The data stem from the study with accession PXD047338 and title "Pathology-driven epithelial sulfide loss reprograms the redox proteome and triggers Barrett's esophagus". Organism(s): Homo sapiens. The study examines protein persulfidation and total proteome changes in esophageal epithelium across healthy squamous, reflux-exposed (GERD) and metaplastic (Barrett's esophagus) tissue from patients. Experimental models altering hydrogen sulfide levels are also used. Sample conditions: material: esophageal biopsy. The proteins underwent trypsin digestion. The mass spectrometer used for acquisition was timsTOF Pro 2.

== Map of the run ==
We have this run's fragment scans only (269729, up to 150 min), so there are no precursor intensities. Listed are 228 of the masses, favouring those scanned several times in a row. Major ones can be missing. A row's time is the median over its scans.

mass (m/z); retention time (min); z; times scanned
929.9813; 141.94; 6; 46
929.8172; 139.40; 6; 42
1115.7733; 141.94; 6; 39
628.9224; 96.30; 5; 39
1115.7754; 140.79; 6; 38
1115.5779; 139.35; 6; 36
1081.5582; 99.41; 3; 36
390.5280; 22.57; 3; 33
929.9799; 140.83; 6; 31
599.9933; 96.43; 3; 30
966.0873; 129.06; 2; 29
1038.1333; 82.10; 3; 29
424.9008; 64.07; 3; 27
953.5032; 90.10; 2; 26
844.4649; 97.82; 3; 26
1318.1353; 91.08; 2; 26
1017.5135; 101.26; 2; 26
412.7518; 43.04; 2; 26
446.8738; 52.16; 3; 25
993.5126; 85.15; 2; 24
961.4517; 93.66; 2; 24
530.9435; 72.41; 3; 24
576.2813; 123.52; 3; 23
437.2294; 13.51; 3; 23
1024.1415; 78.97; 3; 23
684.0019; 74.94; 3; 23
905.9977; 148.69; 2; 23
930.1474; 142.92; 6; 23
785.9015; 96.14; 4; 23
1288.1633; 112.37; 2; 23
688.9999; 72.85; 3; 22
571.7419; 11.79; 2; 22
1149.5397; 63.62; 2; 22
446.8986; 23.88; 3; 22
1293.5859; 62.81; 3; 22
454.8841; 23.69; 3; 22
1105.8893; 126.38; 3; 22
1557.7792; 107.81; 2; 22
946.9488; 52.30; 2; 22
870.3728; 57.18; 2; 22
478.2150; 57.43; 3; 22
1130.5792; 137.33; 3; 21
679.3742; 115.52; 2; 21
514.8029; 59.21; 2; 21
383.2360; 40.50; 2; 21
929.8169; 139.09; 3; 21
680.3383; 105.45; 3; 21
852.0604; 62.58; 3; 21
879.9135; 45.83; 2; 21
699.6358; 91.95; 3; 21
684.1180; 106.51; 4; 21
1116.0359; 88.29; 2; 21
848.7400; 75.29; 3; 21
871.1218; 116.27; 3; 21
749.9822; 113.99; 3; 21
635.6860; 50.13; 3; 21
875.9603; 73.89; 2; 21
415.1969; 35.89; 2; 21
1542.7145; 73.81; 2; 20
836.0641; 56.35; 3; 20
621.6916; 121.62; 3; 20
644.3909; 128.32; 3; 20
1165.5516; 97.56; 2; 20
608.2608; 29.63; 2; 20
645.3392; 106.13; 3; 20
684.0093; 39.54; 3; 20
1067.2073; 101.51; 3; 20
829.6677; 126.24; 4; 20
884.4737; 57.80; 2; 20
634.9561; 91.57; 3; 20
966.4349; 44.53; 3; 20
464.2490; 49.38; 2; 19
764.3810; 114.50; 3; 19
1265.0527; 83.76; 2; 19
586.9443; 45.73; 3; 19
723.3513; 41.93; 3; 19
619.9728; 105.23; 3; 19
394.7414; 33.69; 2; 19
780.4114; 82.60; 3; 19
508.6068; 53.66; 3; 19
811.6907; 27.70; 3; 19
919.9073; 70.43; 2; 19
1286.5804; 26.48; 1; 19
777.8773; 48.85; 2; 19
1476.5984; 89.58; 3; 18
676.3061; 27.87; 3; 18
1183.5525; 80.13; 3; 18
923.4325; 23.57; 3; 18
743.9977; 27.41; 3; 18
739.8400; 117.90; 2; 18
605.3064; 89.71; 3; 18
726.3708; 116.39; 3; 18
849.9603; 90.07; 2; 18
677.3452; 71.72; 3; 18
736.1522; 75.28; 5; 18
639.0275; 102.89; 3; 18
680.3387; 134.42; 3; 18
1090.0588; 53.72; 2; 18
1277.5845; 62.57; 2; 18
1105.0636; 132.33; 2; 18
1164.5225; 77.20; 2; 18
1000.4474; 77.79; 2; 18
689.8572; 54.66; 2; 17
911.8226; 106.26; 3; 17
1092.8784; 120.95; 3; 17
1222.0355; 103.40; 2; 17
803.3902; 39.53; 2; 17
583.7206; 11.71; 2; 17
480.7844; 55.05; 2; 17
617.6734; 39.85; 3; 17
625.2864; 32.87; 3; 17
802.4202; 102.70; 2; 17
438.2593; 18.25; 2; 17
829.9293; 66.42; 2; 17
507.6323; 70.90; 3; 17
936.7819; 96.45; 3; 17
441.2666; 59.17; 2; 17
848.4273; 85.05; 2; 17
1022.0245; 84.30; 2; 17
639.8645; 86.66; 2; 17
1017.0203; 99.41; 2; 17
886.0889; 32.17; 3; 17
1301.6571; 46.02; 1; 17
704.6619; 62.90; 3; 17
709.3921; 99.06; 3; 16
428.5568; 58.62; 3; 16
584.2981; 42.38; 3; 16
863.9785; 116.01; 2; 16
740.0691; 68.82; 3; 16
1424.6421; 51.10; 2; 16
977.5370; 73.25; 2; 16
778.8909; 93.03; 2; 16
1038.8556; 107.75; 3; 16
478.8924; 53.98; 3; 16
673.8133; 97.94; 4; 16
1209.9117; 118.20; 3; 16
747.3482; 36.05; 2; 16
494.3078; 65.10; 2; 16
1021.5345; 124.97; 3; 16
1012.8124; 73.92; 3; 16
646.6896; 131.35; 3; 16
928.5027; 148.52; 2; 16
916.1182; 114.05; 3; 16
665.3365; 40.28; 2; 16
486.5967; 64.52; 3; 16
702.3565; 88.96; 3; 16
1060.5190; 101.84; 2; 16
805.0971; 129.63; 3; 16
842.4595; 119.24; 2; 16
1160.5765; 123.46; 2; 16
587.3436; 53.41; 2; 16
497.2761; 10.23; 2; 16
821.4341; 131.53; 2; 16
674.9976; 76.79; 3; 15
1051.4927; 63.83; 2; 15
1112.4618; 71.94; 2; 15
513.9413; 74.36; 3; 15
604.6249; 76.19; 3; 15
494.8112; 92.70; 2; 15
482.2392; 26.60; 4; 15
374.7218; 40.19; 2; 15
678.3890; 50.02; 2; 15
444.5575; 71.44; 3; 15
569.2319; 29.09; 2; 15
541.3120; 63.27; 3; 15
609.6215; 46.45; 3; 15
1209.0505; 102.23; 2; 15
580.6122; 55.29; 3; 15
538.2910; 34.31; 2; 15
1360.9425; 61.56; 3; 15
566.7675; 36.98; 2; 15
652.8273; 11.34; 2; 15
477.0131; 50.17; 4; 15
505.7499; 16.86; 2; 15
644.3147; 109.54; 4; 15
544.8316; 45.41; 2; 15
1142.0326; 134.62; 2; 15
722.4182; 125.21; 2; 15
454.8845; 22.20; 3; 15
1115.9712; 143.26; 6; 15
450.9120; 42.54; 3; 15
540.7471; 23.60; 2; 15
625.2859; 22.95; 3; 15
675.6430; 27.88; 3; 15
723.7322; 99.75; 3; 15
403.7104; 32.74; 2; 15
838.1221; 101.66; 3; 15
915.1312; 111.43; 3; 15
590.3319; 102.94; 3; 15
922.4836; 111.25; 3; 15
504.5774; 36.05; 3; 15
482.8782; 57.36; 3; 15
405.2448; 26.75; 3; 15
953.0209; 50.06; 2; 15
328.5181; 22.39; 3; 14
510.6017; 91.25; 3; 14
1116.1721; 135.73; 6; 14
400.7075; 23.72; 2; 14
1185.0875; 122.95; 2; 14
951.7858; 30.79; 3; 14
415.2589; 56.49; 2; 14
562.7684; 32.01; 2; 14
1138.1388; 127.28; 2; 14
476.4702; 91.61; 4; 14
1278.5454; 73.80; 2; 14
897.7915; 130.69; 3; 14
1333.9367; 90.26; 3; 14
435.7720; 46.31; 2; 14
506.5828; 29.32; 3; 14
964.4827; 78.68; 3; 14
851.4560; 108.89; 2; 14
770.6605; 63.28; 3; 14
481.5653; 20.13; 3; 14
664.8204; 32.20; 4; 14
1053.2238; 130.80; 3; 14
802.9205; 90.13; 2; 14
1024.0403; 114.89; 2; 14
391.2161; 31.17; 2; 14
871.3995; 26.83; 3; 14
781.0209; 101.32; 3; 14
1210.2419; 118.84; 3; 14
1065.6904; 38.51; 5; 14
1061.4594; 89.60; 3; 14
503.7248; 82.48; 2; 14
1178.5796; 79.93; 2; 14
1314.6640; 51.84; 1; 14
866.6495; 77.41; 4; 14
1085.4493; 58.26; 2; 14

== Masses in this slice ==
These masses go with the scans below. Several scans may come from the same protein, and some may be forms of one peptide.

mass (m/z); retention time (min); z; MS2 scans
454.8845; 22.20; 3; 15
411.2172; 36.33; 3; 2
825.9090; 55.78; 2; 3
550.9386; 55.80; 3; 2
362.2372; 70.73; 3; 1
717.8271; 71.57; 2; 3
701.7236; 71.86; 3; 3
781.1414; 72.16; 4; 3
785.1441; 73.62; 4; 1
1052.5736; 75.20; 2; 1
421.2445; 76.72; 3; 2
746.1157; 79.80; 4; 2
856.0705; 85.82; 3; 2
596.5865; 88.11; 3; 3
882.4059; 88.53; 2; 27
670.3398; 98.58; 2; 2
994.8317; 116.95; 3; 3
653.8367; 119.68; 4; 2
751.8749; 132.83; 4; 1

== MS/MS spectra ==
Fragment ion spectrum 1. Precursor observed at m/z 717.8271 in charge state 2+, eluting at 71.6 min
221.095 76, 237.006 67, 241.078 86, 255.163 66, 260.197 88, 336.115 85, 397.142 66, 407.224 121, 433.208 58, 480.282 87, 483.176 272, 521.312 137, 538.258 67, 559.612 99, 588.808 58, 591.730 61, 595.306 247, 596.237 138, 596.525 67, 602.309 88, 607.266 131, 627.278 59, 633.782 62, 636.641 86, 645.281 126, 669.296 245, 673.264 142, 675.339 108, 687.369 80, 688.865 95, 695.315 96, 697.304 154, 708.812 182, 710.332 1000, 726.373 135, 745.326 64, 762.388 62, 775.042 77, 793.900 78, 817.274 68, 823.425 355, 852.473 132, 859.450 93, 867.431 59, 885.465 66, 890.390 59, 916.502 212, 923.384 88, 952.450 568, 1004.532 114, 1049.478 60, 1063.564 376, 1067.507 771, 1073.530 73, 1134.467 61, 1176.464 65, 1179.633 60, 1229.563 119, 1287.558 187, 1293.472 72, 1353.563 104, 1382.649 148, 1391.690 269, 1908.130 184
Peak annotations:
260.197 y2 +LK
480.282 y4 +GY
595.306 y5 +N[+0.9840]
710.332 y6 +D
823.425 y7 +I
952.450 y8 +E
1067.507 y9 +D
1287.558 y11 +GY
1049.478 y9-H2O
607.266 y10-NH3++
708.812 precursor-H2O++
Match: FGYDEIDN[+0.9840]GYLK
Posterior probability: 0.99
Runners-up: none

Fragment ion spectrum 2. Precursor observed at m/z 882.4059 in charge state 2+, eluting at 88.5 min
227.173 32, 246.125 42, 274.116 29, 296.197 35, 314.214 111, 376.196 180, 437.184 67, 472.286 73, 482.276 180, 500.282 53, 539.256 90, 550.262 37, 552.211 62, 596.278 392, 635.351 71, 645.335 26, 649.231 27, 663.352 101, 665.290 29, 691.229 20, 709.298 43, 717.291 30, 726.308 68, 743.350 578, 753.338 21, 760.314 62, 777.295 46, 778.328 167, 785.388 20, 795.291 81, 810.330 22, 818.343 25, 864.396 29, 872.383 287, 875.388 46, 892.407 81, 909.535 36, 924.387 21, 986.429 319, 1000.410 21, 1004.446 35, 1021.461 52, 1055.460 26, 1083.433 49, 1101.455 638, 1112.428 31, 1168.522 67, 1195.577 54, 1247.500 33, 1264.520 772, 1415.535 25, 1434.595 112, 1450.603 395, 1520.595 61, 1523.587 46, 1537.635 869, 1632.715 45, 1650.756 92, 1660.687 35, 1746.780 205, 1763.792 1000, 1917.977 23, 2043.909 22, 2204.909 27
Peak annotations:
376.196 y3 +SNR
539.256 y4 +Y
596.278 y5 +G
743.350 y6 +F
872.383 y7 +E
986.429 y8 +N
1101.455 y9 +D
1264.520 y10 +Y
1450.603 y11 +W
1537.635 y12 +S
227.173 b2 +LI
500.282 b4 +SW
663.352 b5 +Y
892.407 b7 +DN
1021.461 b8 +E
1168.522 b9 +F
726.308 y6-NH3
1083.433 y9-H2O
1247.500 y10-NH3
717.291 y11-NH3++
1520.595 y12-NH3
760.314 y12-H2O++
1632.715 y13-H2O
296.197 b3-H2O
482.276 b4-H2O
645.335 b5-H2O
875.388 b7-NH3
1004.446 b8-NH3
635.351 a5
1763.792 precursor
246.125 int(SW-CO)
274.116 int(SW)
437.184 int(SWY)
550.262 int(ISWY)
552.211 int(SWYD)
Match: LISWYDNEFGYSNR
Posterior probability: 0.99
Runners-up: none

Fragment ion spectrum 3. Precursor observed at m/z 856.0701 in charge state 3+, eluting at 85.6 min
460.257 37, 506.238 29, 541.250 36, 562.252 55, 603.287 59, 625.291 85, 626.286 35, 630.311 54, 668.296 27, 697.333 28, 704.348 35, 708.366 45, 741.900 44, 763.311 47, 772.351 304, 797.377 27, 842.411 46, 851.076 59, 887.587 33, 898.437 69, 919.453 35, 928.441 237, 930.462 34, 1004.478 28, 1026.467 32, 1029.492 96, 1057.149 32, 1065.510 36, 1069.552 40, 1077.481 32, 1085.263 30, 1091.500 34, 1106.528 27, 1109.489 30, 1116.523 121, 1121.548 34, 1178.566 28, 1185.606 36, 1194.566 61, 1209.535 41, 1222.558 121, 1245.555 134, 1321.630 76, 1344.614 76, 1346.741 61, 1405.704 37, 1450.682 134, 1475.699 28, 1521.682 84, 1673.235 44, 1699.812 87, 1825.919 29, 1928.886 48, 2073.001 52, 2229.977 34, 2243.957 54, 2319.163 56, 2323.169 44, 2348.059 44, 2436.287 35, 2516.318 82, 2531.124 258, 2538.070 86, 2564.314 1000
Peak annotations:
625.291 y5
772.351 y6 +F
928.441 y8 +GV
1029.492 y9 +T
1116.523 y10 +S
1245.555 y11 +E
1344.614 y12 +V
460.257 b3 +IKW[+31.9898]
562.252 b10++
1222.558 b11 +V
1321.630 b12 +V
1450.682 b13 +E
506.238 y4-H2O
603.287 b11-NH3++
1194.566 a11
Match: IKW[+31.9898]GDAGAEYVVESTGVFTTM[+15.9949]EK
Posterior probability: 0.35
Runners-up: none

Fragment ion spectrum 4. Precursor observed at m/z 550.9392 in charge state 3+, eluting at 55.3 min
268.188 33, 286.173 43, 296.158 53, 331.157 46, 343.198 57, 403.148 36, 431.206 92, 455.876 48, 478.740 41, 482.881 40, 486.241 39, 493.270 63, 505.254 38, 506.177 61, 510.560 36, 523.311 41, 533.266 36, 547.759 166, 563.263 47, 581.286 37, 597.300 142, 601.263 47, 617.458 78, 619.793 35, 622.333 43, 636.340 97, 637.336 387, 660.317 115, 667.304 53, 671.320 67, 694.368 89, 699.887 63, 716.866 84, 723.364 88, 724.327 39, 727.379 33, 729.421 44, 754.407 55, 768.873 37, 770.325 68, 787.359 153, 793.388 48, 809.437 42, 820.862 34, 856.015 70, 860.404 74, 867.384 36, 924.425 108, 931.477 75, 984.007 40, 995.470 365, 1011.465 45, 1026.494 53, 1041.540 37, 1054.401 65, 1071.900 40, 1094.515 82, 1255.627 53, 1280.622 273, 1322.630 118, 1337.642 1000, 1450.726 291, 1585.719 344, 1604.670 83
Peak annotations:
787.359 y7
924.425 y8 +H
1094.515 y10 +VA
547.759 y10++
597.300 y11++ +V
1280.622 y12 +S
1337.642 y13 +G
1450.726 y14 +L
723.364 y7-CH4SO
770.325 y7-NH3
660.317 y13-H2O++
716.866 y14-H2O++
296.158 b3-H2O
286.173 a3
343.198 int(GSVV)
Match: EALGSVVAHSTFSAM[+15.9949]K
Posterior probability: 0.99
Runners-up: none

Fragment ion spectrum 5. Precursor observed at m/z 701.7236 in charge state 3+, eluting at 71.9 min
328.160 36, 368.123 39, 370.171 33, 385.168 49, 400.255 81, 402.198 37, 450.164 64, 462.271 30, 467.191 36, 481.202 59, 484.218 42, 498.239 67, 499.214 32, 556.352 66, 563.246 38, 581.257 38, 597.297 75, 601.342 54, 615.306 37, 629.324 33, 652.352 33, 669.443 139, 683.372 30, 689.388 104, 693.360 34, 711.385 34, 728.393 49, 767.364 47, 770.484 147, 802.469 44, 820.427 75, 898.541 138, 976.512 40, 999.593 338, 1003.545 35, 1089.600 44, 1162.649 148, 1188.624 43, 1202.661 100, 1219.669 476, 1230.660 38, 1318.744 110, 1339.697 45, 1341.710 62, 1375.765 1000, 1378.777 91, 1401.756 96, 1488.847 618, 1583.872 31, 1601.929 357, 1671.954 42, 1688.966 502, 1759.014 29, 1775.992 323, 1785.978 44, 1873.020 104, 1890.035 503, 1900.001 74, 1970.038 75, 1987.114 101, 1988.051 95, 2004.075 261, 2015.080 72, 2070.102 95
Peak annotations:
400.255 y4
556.352 y5 +R
669.443 y6 +L
770.484 y7 +T
898.541 y8 +Q
999.593 y9 +T
1162.649 y10 +Y
1219.669 y11 +G
1318.744 y12 +V
1375.765 y13 +G
1488.847 y14 +I
1601.929 y15 +L
1688.966 y16 +S
1775.992 y17 +S
1890.035 y18 +N
2004.075 y19 +N
328.160 b3 +VNN
615.306 b6 +SSL
728.393 b7 +I
1202.661 y11-NH3
601.342 y11-H2O++
1671.954 y16-NH3
1873.020 y18-NH3
484.218 b5-H2O
597.297 b6-H2O
402.198 int(NSSL)
Match: VNNSSLIGVGYTQTLRPGVK
Posterior probability: 0.99
Runners-up: none

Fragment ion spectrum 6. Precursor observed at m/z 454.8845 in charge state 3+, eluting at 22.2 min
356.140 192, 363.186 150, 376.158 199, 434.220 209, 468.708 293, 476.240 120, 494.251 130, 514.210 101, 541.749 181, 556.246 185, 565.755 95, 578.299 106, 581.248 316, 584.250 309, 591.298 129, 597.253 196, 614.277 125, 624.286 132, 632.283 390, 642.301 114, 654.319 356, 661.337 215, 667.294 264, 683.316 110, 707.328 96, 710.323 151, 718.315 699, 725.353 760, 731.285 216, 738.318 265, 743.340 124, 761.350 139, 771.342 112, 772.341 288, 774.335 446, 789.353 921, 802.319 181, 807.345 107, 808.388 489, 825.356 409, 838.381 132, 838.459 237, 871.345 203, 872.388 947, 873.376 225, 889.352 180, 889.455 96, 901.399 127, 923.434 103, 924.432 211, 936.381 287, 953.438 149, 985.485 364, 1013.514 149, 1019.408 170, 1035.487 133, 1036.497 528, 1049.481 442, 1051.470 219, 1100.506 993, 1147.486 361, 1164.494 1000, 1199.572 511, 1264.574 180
Peak annotations:
363.186 y3 +SKE
434.220 y4 +A
581.248 y5 +M[+15.9949]
718.315 y6 +H
789.353 y7 +A
936.381 y8 +M[+15.9949]
468.708 y8++
1049.481 y9 +L
1164.494 y10 +D
632.283 y11++ +V
654.319 y6-CH4SO
725.353 y7-CH4SO
771.342 y7-H2O
772.341 y7-NH3
872.388 y8-CH4SO
1147.486 y10-NH3
1199.572 y11-CH4SO
Match: VVDLM[+15.9949]AHM[+15.9949]ASKE
Posterior probability: 0.99
Runners-up: none

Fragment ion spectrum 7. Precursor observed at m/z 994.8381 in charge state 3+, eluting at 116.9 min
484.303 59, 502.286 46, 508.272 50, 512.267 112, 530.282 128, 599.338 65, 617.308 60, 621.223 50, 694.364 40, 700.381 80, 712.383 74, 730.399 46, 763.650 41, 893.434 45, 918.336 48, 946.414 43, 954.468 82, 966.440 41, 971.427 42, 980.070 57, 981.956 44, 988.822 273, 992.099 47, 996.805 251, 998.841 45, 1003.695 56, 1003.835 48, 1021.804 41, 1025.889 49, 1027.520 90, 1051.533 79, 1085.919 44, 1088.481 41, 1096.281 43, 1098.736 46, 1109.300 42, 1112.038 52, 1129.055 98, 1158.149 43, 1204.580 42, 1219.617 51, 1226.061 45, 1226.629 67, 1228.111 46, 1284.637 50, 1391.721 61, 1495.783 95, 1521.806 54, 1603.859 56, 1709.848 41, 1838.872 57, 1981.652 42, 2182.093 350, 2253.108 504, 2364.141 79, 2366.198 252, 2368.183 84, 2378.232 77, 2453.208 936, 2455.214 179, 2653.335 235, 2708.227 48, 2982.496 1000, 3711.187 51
Peak annotations:
508.272 y4
1495.783 y12
1709.848 y14 +DV
2182.093 y18
2253.108 y19 +A
2366.198 y20 +L
2453.208 y21 +S
2653.335 y23 +SI
530.282 b5
617.308 b6 +S
730.399 b7 +L
512.267 b5-H2O
712.383 b7-H2O
502.286 a5
988.822 precursor-H2O+++
2982.496 precursor
Match: SLESISLAENTQDVRDDDIFIITYPK
Posterior probability: 0.90
Runners-up: none

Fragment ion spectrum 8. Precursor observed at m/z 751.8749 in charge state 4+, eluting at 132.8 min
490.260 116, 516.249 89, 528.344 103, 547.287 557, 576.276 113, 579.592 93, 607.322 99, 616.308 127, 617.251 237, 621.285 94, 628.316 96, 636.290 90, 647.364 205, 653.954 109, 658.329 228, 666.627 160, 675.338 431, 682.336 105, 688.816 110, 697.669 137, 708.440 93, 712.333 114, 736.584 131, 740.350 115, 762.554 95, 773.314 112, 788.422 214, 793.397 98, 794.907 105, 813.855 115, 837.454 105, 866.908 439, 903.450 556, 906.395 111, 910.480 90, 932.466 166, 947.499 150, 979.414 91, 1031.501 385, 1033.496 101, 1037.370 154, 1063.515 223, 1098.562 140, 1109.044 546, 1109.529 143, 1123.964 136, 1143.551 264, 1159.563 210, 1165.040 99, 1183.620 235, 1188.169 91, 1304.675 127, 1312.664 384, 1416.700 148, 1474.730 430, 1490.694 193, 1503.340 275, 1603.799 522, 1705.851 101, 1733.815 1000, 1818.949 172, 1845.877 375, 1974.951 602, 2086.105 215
Peak annotations:
490.260 y4
547.287 y5 +G
675.338 y6 +Q
788.422 y7 +L
903.450 y8 +D
1031.501 y9 +Q
516.249 y9++
1159.563 y10 +Q
576.276 b5
1474.730 b12
1603.799 b13 +E
866.908 b14++ +E
1845.877 b15 +L
628.316 y11-NH3++
932.466 b8-H2O
793.397 b13-H2O++
Match: M[+15.9949]KGKDNFLFITYEELQQDLQGSVER
Posterior probability: 0.90
Runners-up: none

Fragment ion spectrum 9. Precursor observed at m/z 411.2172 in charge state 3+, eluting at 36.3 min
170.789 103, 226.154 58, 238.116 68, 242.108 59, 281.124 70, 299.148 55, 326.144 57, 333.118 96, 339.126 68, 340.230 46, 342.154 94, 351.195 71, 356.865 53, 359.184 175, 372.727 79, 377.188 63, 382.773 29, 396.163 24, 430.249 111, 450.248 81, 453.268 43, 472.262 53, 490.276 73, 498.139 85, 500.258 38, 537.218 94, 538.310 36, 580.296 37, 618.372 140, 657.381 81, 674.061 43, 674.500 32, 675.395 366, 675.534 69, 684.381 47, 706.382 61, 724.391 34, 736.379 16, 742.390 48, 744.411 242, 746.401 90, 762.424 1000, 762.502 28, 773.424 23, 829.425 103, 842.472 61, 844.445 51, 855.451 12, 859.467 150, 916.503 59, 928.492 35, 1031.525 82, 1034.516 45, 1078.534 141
Peak annotations:
377.188 y2 +W[+15.9949]R
490.276 y3 +L
618.372 y4 +K
675.395 y5 +G
762.424 y6 +S
859.467 y7 +P
430.249 y7++
916.503 y8 +G
1031.525 y9 +D
855.451 b9
359.184 y2-H2O
472.262 y3-H2O
744.411 y6-H2O
450.248 y8-NH3++
Match: TVDGPSGKLW[+15.9949]R
Posterior probability: 0.75
Runners-up: none

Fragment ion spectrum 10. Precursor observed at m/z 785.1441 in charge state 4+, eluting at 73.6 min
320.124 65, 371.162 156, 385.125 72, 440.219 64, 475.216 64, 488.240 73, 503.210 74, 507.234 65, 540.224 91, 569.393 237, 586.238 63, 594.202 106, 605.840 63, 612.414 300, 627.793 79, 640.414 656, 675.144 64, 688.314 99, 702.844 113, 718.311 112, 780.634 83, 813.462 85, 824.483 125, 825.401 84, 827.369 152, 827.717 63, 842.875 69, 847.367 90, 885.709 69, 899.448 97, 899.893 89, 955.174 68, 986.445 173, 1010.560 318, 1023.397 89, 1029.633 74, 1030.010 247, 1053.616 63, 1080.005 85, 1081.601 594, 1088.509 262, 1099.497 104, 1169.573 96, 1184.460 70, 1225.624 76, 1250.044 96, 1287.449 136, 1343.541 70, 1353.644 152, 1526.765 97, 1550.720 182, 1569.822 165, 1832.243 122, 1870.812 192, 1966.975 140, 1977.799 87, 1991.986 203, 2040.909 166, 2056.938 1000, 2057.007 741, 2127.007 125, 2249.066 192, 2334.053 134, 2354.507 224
Peak annotations:
1550.720 y13
825.401 y14++ +V
2056.938 y17 +PM[+31.9898]F
640.414 b6
824.483 b8 +PS
1010.560 b10 +AD
1081.601 b11 +A
1569.822 b15-H2O
612.414 a6
780.634 precursor-H2O++++
Match: RVIISAPSADAPM[+31.9898]FVM[+15.9949]GVNHEKYDNSLK
Posterior probability: 0.30
Runners-up: none

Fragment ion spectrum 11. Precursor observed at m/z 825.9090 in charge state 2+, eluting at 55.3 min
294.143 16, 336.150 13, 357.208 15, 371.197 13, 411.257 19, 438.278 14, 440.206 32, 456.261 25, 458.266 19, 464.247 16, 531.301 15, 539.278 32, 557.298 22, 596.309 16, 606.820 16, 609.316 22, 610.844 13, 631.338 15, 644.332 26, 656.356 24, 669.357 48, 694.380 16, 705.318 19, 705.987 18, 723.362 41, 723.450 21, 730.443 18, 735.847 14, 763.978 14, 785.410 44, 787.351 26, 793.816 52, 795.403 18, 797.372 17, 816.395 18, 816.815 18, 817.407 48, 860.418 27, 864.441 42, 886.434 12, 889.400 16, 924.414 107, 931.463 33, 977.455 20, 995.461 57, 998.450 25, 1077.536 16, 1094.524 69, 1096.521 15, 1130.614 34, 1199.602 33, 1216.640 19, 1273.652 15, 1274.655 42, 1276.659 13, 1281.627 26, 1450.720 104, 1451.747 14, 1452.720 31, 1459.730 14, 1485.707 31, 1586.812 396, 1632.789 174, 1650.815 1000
Same neutral mass as scan 4, in a different charge state and at about the same time. Shared peaks include scan 4's y7, y8, y10 and y14.
Peak annotations:
294.143 y2 +M[+15.9949]K
787.351 y7
924.414 y8 +H
995.461 y9 +A
1094.524 y10 +V
1450.720 y14
371.197 b4
557.298 b6 +SV
656.356 b7 +V
864.441 b9 +AH
1199.602 b12 +STF
723.362 y7-CH4SO
860.418 y8-CH4SO
977.455 y9-H2O
440.206 b5-H2O
539.278 b6-H2O
817.407 precursor-NH3++
Match: EALGSVVAHSTFSAM[+15.9949]K
Posterior probability: 0.99
Runners-up: none

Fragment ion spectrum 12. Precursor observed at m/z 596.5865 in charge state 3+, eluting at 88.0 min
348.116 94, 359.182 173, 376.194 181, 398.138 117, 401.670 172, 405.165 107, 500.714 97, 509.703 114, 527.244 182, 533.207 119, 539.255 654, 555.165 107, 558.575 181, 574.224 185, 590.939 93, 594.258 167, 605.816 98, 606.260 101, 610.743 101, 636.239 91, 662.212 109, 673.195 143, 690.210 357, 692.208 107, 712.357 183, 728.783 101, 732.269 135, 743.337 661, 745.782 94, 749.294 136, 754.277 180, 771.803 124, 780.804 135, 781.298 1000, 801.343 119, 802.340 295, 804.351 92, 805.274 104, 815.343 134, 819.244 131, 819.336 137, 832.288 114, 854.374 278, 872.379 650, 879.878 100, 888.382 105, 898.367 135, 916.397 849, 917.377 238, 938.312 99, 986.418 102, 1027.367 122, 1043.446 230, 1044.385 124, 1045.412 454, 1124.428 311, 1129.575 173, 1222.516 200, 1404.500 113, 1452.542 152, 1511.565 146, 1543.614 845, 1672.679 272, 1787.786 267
Peak annotations:
376.194 y3 +SNR
539.255 y4 +Y
743.337 y6 +FG
872.379 y7 +E
986.418 y8 +N
781.298 y12++
802.340 b6
1045.412 b8 +NE
854.374 y7-H2O
636.239 y10-NH3++
728.783 y11-H2O++
898.367 b7-H2O
Match: LISWYDNEFGYSNR, carrying an aluminium ion in place of three protons (+23.958 Da) at an undetermined site
Posterior probability: 0.40
Runners-up: none

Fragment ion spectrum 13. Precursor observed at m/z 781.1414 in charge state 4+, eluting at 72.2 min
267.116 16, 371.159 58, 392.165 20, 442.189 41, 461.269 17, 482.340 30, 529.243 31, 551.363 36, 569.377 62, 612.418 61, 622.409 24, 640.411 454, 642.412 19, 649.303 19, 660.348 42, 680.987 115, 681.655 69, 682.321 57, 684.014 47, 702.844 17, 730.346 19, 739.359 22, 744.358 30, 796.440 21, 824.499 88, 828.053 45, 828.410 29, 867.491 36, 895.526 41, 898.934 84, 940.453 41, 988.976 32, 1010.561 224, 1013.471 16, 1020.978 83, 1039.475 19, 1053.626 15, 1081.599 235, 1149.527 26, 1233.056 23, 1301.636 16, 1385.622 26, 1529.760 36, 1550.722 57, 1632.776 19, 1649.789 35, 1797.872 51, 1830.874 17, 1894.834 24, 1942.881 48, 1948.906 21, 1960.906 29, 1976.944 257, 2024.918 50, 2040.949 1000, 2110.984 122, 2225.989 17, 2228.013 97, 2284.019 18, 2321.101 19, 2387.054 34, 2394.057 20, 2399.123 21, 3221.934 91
Peak annotations:
461.269 y4
739.359 y6 +YD
1550.722 y13
1649.789 y14 +V
898.934 y15++ +F
2040.949 y17 +PM[+15.9949]
1020.978 y17++
680.987 y17+++
1149.527 y20++ +ADA
828.053 y22+++ +PS
482.340 b4
569.377 b5 +S
640.411 b6 +A
824.499 b8 +PS
895.526 b9 +A
1010.561 b10 +D
1081.599 b11 +A
1632.776 y14-NH3
1976.944 y17-CH4SO
988.976 y17-CH4SO++
1233.056 y22-NH3++
551.363 b5-H2O
622.409 b6-H2O
612.418 a6
392.165 int(PM[+15.9949]F)
442.189 int(PSADA)
Match: RVIISAPSADAPM[+15.9949]FVM[+15.9949]GVNHEKYDNSLK
Posterior probability: 0.90
Runners-up: none

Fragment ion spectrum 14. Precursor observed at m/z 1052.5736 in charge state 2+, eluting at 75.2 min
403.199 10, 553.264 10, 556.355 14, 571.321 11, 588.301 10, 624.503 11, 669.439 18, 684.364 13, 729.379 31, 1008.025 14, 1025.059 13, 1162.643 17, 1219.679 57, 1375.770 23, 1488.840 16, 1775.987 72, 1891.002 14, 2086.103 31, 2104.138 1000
Compared with scan 5, the neutral mass is about 0.98 Da heavier. The peaks in common include that scan's y5, y6, y10, y11, y13, y14 and y17. Moved by the same mass: scan 5's b7 to 729.379, y18 to 1891.002.
Peak annotations:
556.355 y5
669.439 y6 +L
1162.643 y10
1219.679 y11 +G
1375.770 y13 +GV
1488.840 y14 +I
1775.987 y17 +SSL
1891.002 y18 +N[+0.9840]
729.379 b7
2104.138 precursor
Match: VNN[+0.9840]SSLIGVGYTQTLRPGVK
Posterior probability: 0.70
Runners-up: VN[+0.9840]NSSLIGVGYTQTLRPGVK - 0.15
These differ only in where the modification sits.

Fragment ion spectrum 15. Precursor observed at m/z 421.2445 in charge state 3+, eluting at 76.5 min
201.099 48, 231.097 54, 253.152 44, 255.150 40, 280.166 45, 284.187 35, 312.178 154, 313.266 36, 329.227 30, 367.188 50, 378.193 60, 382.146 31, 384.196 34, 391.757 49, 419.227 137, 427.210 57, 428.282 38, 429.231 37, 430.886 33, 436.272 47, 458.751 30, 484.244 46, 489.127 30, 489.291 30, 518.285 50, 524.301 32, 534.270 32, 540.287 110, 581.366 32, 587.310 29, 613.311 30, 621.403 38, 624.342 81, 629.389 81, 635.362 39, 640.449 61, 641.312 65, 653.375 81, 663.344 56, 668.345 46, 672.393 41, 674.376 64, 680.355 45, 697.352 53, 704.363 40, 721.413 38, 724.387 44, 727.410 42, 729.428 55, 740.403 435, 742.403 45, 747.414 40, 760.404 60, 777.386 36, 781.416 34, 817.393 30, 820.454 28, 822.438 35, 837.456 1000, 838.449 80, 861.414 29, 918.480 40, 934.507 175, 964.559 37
Peak annotations:
312.178 y2 +HR
427.210 y3 +D
540.287 y4 +L
653.375 y5 +L
740.403 y6 +S
837.456 y7 +P
419.227 y7++
934.507 y8 +P
524.301 y9++ +L
635.362 y5-H2O
458.751 y8-H2O++
429.231 int(SLLD)
663.344 int(PSLLDH)
Match: TLLPPSLLDHR
Posterior probability: 0.99
Runners-up: none

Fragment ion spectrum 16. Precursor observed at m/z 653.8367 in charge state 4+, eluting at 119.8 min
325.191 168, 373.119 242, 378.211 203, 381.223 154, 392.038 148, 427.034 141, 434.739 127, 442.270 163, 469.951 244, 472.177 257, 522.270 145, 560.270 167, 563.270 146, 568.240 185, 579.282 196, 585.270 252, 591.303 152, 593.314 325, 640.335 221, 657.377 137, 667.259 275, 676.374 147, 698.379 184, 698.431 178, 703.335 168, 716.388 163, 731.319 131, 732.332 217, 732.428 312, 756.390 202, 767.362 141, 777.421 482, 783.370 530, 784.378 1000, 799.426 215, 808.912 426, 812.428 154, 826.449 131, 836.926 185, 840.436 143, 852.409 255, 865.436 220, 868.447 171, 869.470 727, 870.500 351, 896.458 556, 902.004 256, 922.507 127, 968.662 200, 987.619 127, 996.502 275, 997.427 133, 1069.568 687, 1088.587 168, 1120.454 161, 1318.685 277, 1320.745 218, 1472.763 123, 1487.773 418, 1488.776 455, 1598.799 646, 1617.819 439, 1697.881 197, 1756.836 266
Peak annotations:
732.428 y7
869.470 y8 +H
1487.773 y14
808.912 y15++ +E
716.388 y20+++
579.282 b5
783.370 b7 +FG
896.458 b8 +I
591.303 b11++ +VEG
1598.799 y15-H2O
1697.881 y16-H2O
784.378 b7 isotope
1488.776 y14 isotope
Match: VIHDNFGIVEGLM[+15.9949]TTVHAITATQK selected as M+1
Posterior probability: 0.30
Runners-up: none

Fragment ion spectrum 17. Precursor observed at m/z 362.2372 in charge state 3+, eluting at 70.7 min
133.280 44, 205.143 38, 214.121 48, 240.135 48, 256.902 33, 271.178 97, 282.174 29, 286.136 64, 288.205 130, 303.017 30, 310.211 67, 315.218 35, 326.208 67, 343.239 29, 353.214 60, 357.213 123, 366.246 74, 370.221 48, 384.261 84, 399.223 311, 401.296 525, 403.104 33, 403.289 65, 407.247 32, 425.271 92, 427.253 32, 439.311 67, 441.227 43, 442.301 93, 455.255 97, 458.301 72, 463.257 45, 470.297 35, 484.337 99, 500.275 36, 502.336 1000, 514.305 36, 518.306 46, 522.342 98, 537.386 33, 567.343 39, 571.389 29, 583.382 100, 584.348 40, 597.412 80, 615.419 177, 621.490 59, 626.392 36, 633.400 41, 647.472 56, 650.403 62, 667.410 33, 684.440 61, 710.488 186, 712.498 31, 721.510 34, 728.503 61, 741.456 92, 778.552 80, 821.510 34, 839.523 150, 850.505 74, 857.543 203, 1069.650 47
Peak annotations:
288.205 y2 +IR
502.336 y4 +TL
615.419 y5 +L
728.503 y6 +L
857.543 y7 +E
357.213 b3 +VKE
470.297 b4 +L
583.382 b5 +L
271.178 y2-NH3
384.261 y3-NH3
597.412 y5-H2O
710.488 y6-H2O
442.301 a4
Match: VKELLTLIR
Posterior probability: 0.99
Runners-up: none

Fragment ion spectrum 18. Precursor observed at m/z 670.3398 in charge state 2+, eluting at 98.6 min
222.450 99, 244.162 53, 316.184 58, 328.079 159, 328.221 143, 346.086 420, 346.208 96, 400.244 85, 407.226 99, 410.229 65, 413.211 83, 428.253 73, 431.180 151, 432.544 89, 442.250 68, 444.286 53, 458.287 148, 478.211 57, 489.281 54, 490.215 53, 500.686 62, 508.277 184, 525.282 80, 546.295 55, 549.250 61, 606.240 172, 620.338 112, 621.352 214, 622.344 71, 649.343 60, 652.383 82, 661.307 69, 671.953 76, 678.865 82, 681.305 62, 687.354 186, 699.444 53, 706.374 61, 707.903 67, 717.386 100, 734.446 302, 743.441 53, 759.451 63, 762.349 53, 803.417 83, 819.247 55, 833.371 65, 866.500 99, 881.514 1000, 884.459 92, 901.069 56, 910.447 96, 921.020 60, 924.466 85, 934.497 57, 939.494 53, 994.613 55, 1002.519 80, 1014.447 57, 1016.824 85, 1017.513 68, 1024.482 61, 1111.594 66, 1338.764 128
Peak annotations:
244.162 y2 +PK
407.226 y3 +Y
508.277 y4 +T
621.352 y5 +I
734.446 y6 +I
881.514 y7 +F
994.613 y8 +I
346.086 b3 +DDD
606.240 b5 +IF
489.281 y8-NH3++
328.079 b3-H2O
328.221 int(IIT)
Match: DDDIFIITYPK
Posterior probability: 0.99
Runners-up: none

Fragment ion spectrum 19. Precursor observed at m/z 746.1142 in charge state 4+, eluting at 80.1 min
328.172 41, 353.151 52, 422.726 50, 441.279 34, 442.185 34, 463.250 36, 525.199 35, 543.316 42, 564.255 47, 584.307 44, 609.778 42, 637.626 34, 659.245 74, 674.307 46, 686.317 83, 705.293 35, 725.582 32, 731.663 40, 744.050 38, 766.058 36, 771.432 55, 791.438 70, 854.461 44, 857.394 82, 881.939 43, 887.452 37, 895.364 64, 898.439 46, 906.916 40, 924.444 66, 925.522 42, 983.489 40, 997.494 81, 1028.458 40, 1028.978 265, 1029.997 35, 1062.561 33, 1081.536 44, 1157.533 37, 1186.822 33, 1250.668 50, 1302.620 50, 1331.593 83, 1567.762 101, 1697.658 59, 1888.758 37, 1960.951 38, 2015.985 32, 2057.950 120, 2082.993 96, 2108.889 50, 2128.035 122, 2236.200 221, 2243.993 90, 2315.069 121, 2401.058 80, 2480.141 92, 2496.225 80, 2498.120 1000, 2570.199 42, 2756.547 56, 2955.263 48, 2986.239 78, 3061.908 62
Peak annotations:
906.916 y15++
1028.978 y17++ +PM[+15.9949]
686.317 y17+++
1157.533 y20++ +ADA
2401.058 y21 +S
2498.120 y22 +P
854.461 b9
2480.141 y22-H2O
Match: VIISAPSADAPM[+15.9949]FVM[+31.9898]GVNHEKYDNSLK
Posterior probability: 0.25
Runners-up: none

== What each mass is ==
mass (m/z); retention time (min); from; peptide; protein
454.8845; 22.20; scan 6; VVDLM[+15.9949]AHM[+15.9949]ASKE; GAPDH
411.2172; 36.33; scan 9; TVDGPSGKLW[+15.9949]R (uncertain); GAPDH, if the peptide is right
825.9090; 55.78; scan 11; EALGSVVAHSTFSAM[+15.9949]K; SULT2B1
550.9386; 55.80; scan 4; EALGSVVAHSTFSAM[+15.9949]K; SULT2B1
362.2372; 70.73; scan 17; VKELLTLIR; ACOX1
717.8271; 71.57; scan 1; FGYDEIDN[+0.9840]GYLK; ACOX1
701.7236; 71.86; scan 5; VNNSSLIGVGYTQTLRPGVK; VDAC2
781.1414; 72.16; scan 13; RVIISAPSADAPM[+15.9949]FVM[+15.9949]GVNHEKYDNSLK; GAPDH
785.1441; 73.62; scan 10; RVIISAPSADAPM[+31.9898]FVM[+15.9949]GVNHEKYDNSLK (only a guess); GAPDH, if the peptide is right
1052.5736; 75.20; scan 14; VNN[+0.9840]SSLIGVGYTQTLRPGVK (site uncertain); VDAC2
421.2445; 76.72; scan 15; TLLPPSLLDHR; SULT2B1
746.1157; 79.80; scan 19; VIISAPSADAPM[+15.9949]FVM[+31.9898]GVNHEKYDNSLK (only a guess); GAPDH, if the peptide is right
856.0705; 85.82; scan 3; IKW[+31.9898]GDAGAEYVVESTGVFTTM[+15.9949]EK (only a guess); GAPDH, if the peptide is right
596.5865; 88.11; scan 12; LISWYDNEFGYSNR with an aluminium ion in place of three protons (+23.958 Da) (unlocalised) (only a guess); GAPDH, if the peptide is right
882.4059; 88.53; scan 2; LISWYDNEFGYSNR; GAPDH
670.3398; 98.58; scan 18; DDDIFIITYPK; SULT2B1
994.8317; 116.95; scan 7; SLESISLAENTQDVRDDDIFIITYPK; SULT2B1
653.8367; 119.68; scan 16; VIHDNFGIVEGLM[+15.9949]TTVHAITATQK selected as M+1 (only a guess); GAPDH, if the peptide is right
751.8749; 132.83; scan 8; M[+15.9949]KGKDNFLFITYEELQQDLQGSVER; SULT2B1

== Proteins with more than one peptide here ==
- Scans 1 and 17: 2 peptides of Peroxisomal acyl-coenzyme A oxidase 1 (ACOX1, Q15067). These scans cover residues 230-241 and 592-600 of its 660 residues.
- Scans 2, 6 and 13: 3 peptides of Glyceraldehyde-3-phosphate dehydrogenase (GAPDH, P04406). These scans cover residues 118-145 and 310-335 of its 335 residues. Scans 3, 9, 10, 12, 16 and 19 may belong here too.
- Scans 4, 7, 8, 11, 15 and 18: 5 peptides of Sulfotransferase 2B1 (SULT2B1, O00204). These scans cover residues 45-70, 199-223, 235-250 and 258-268 of its 365 residues.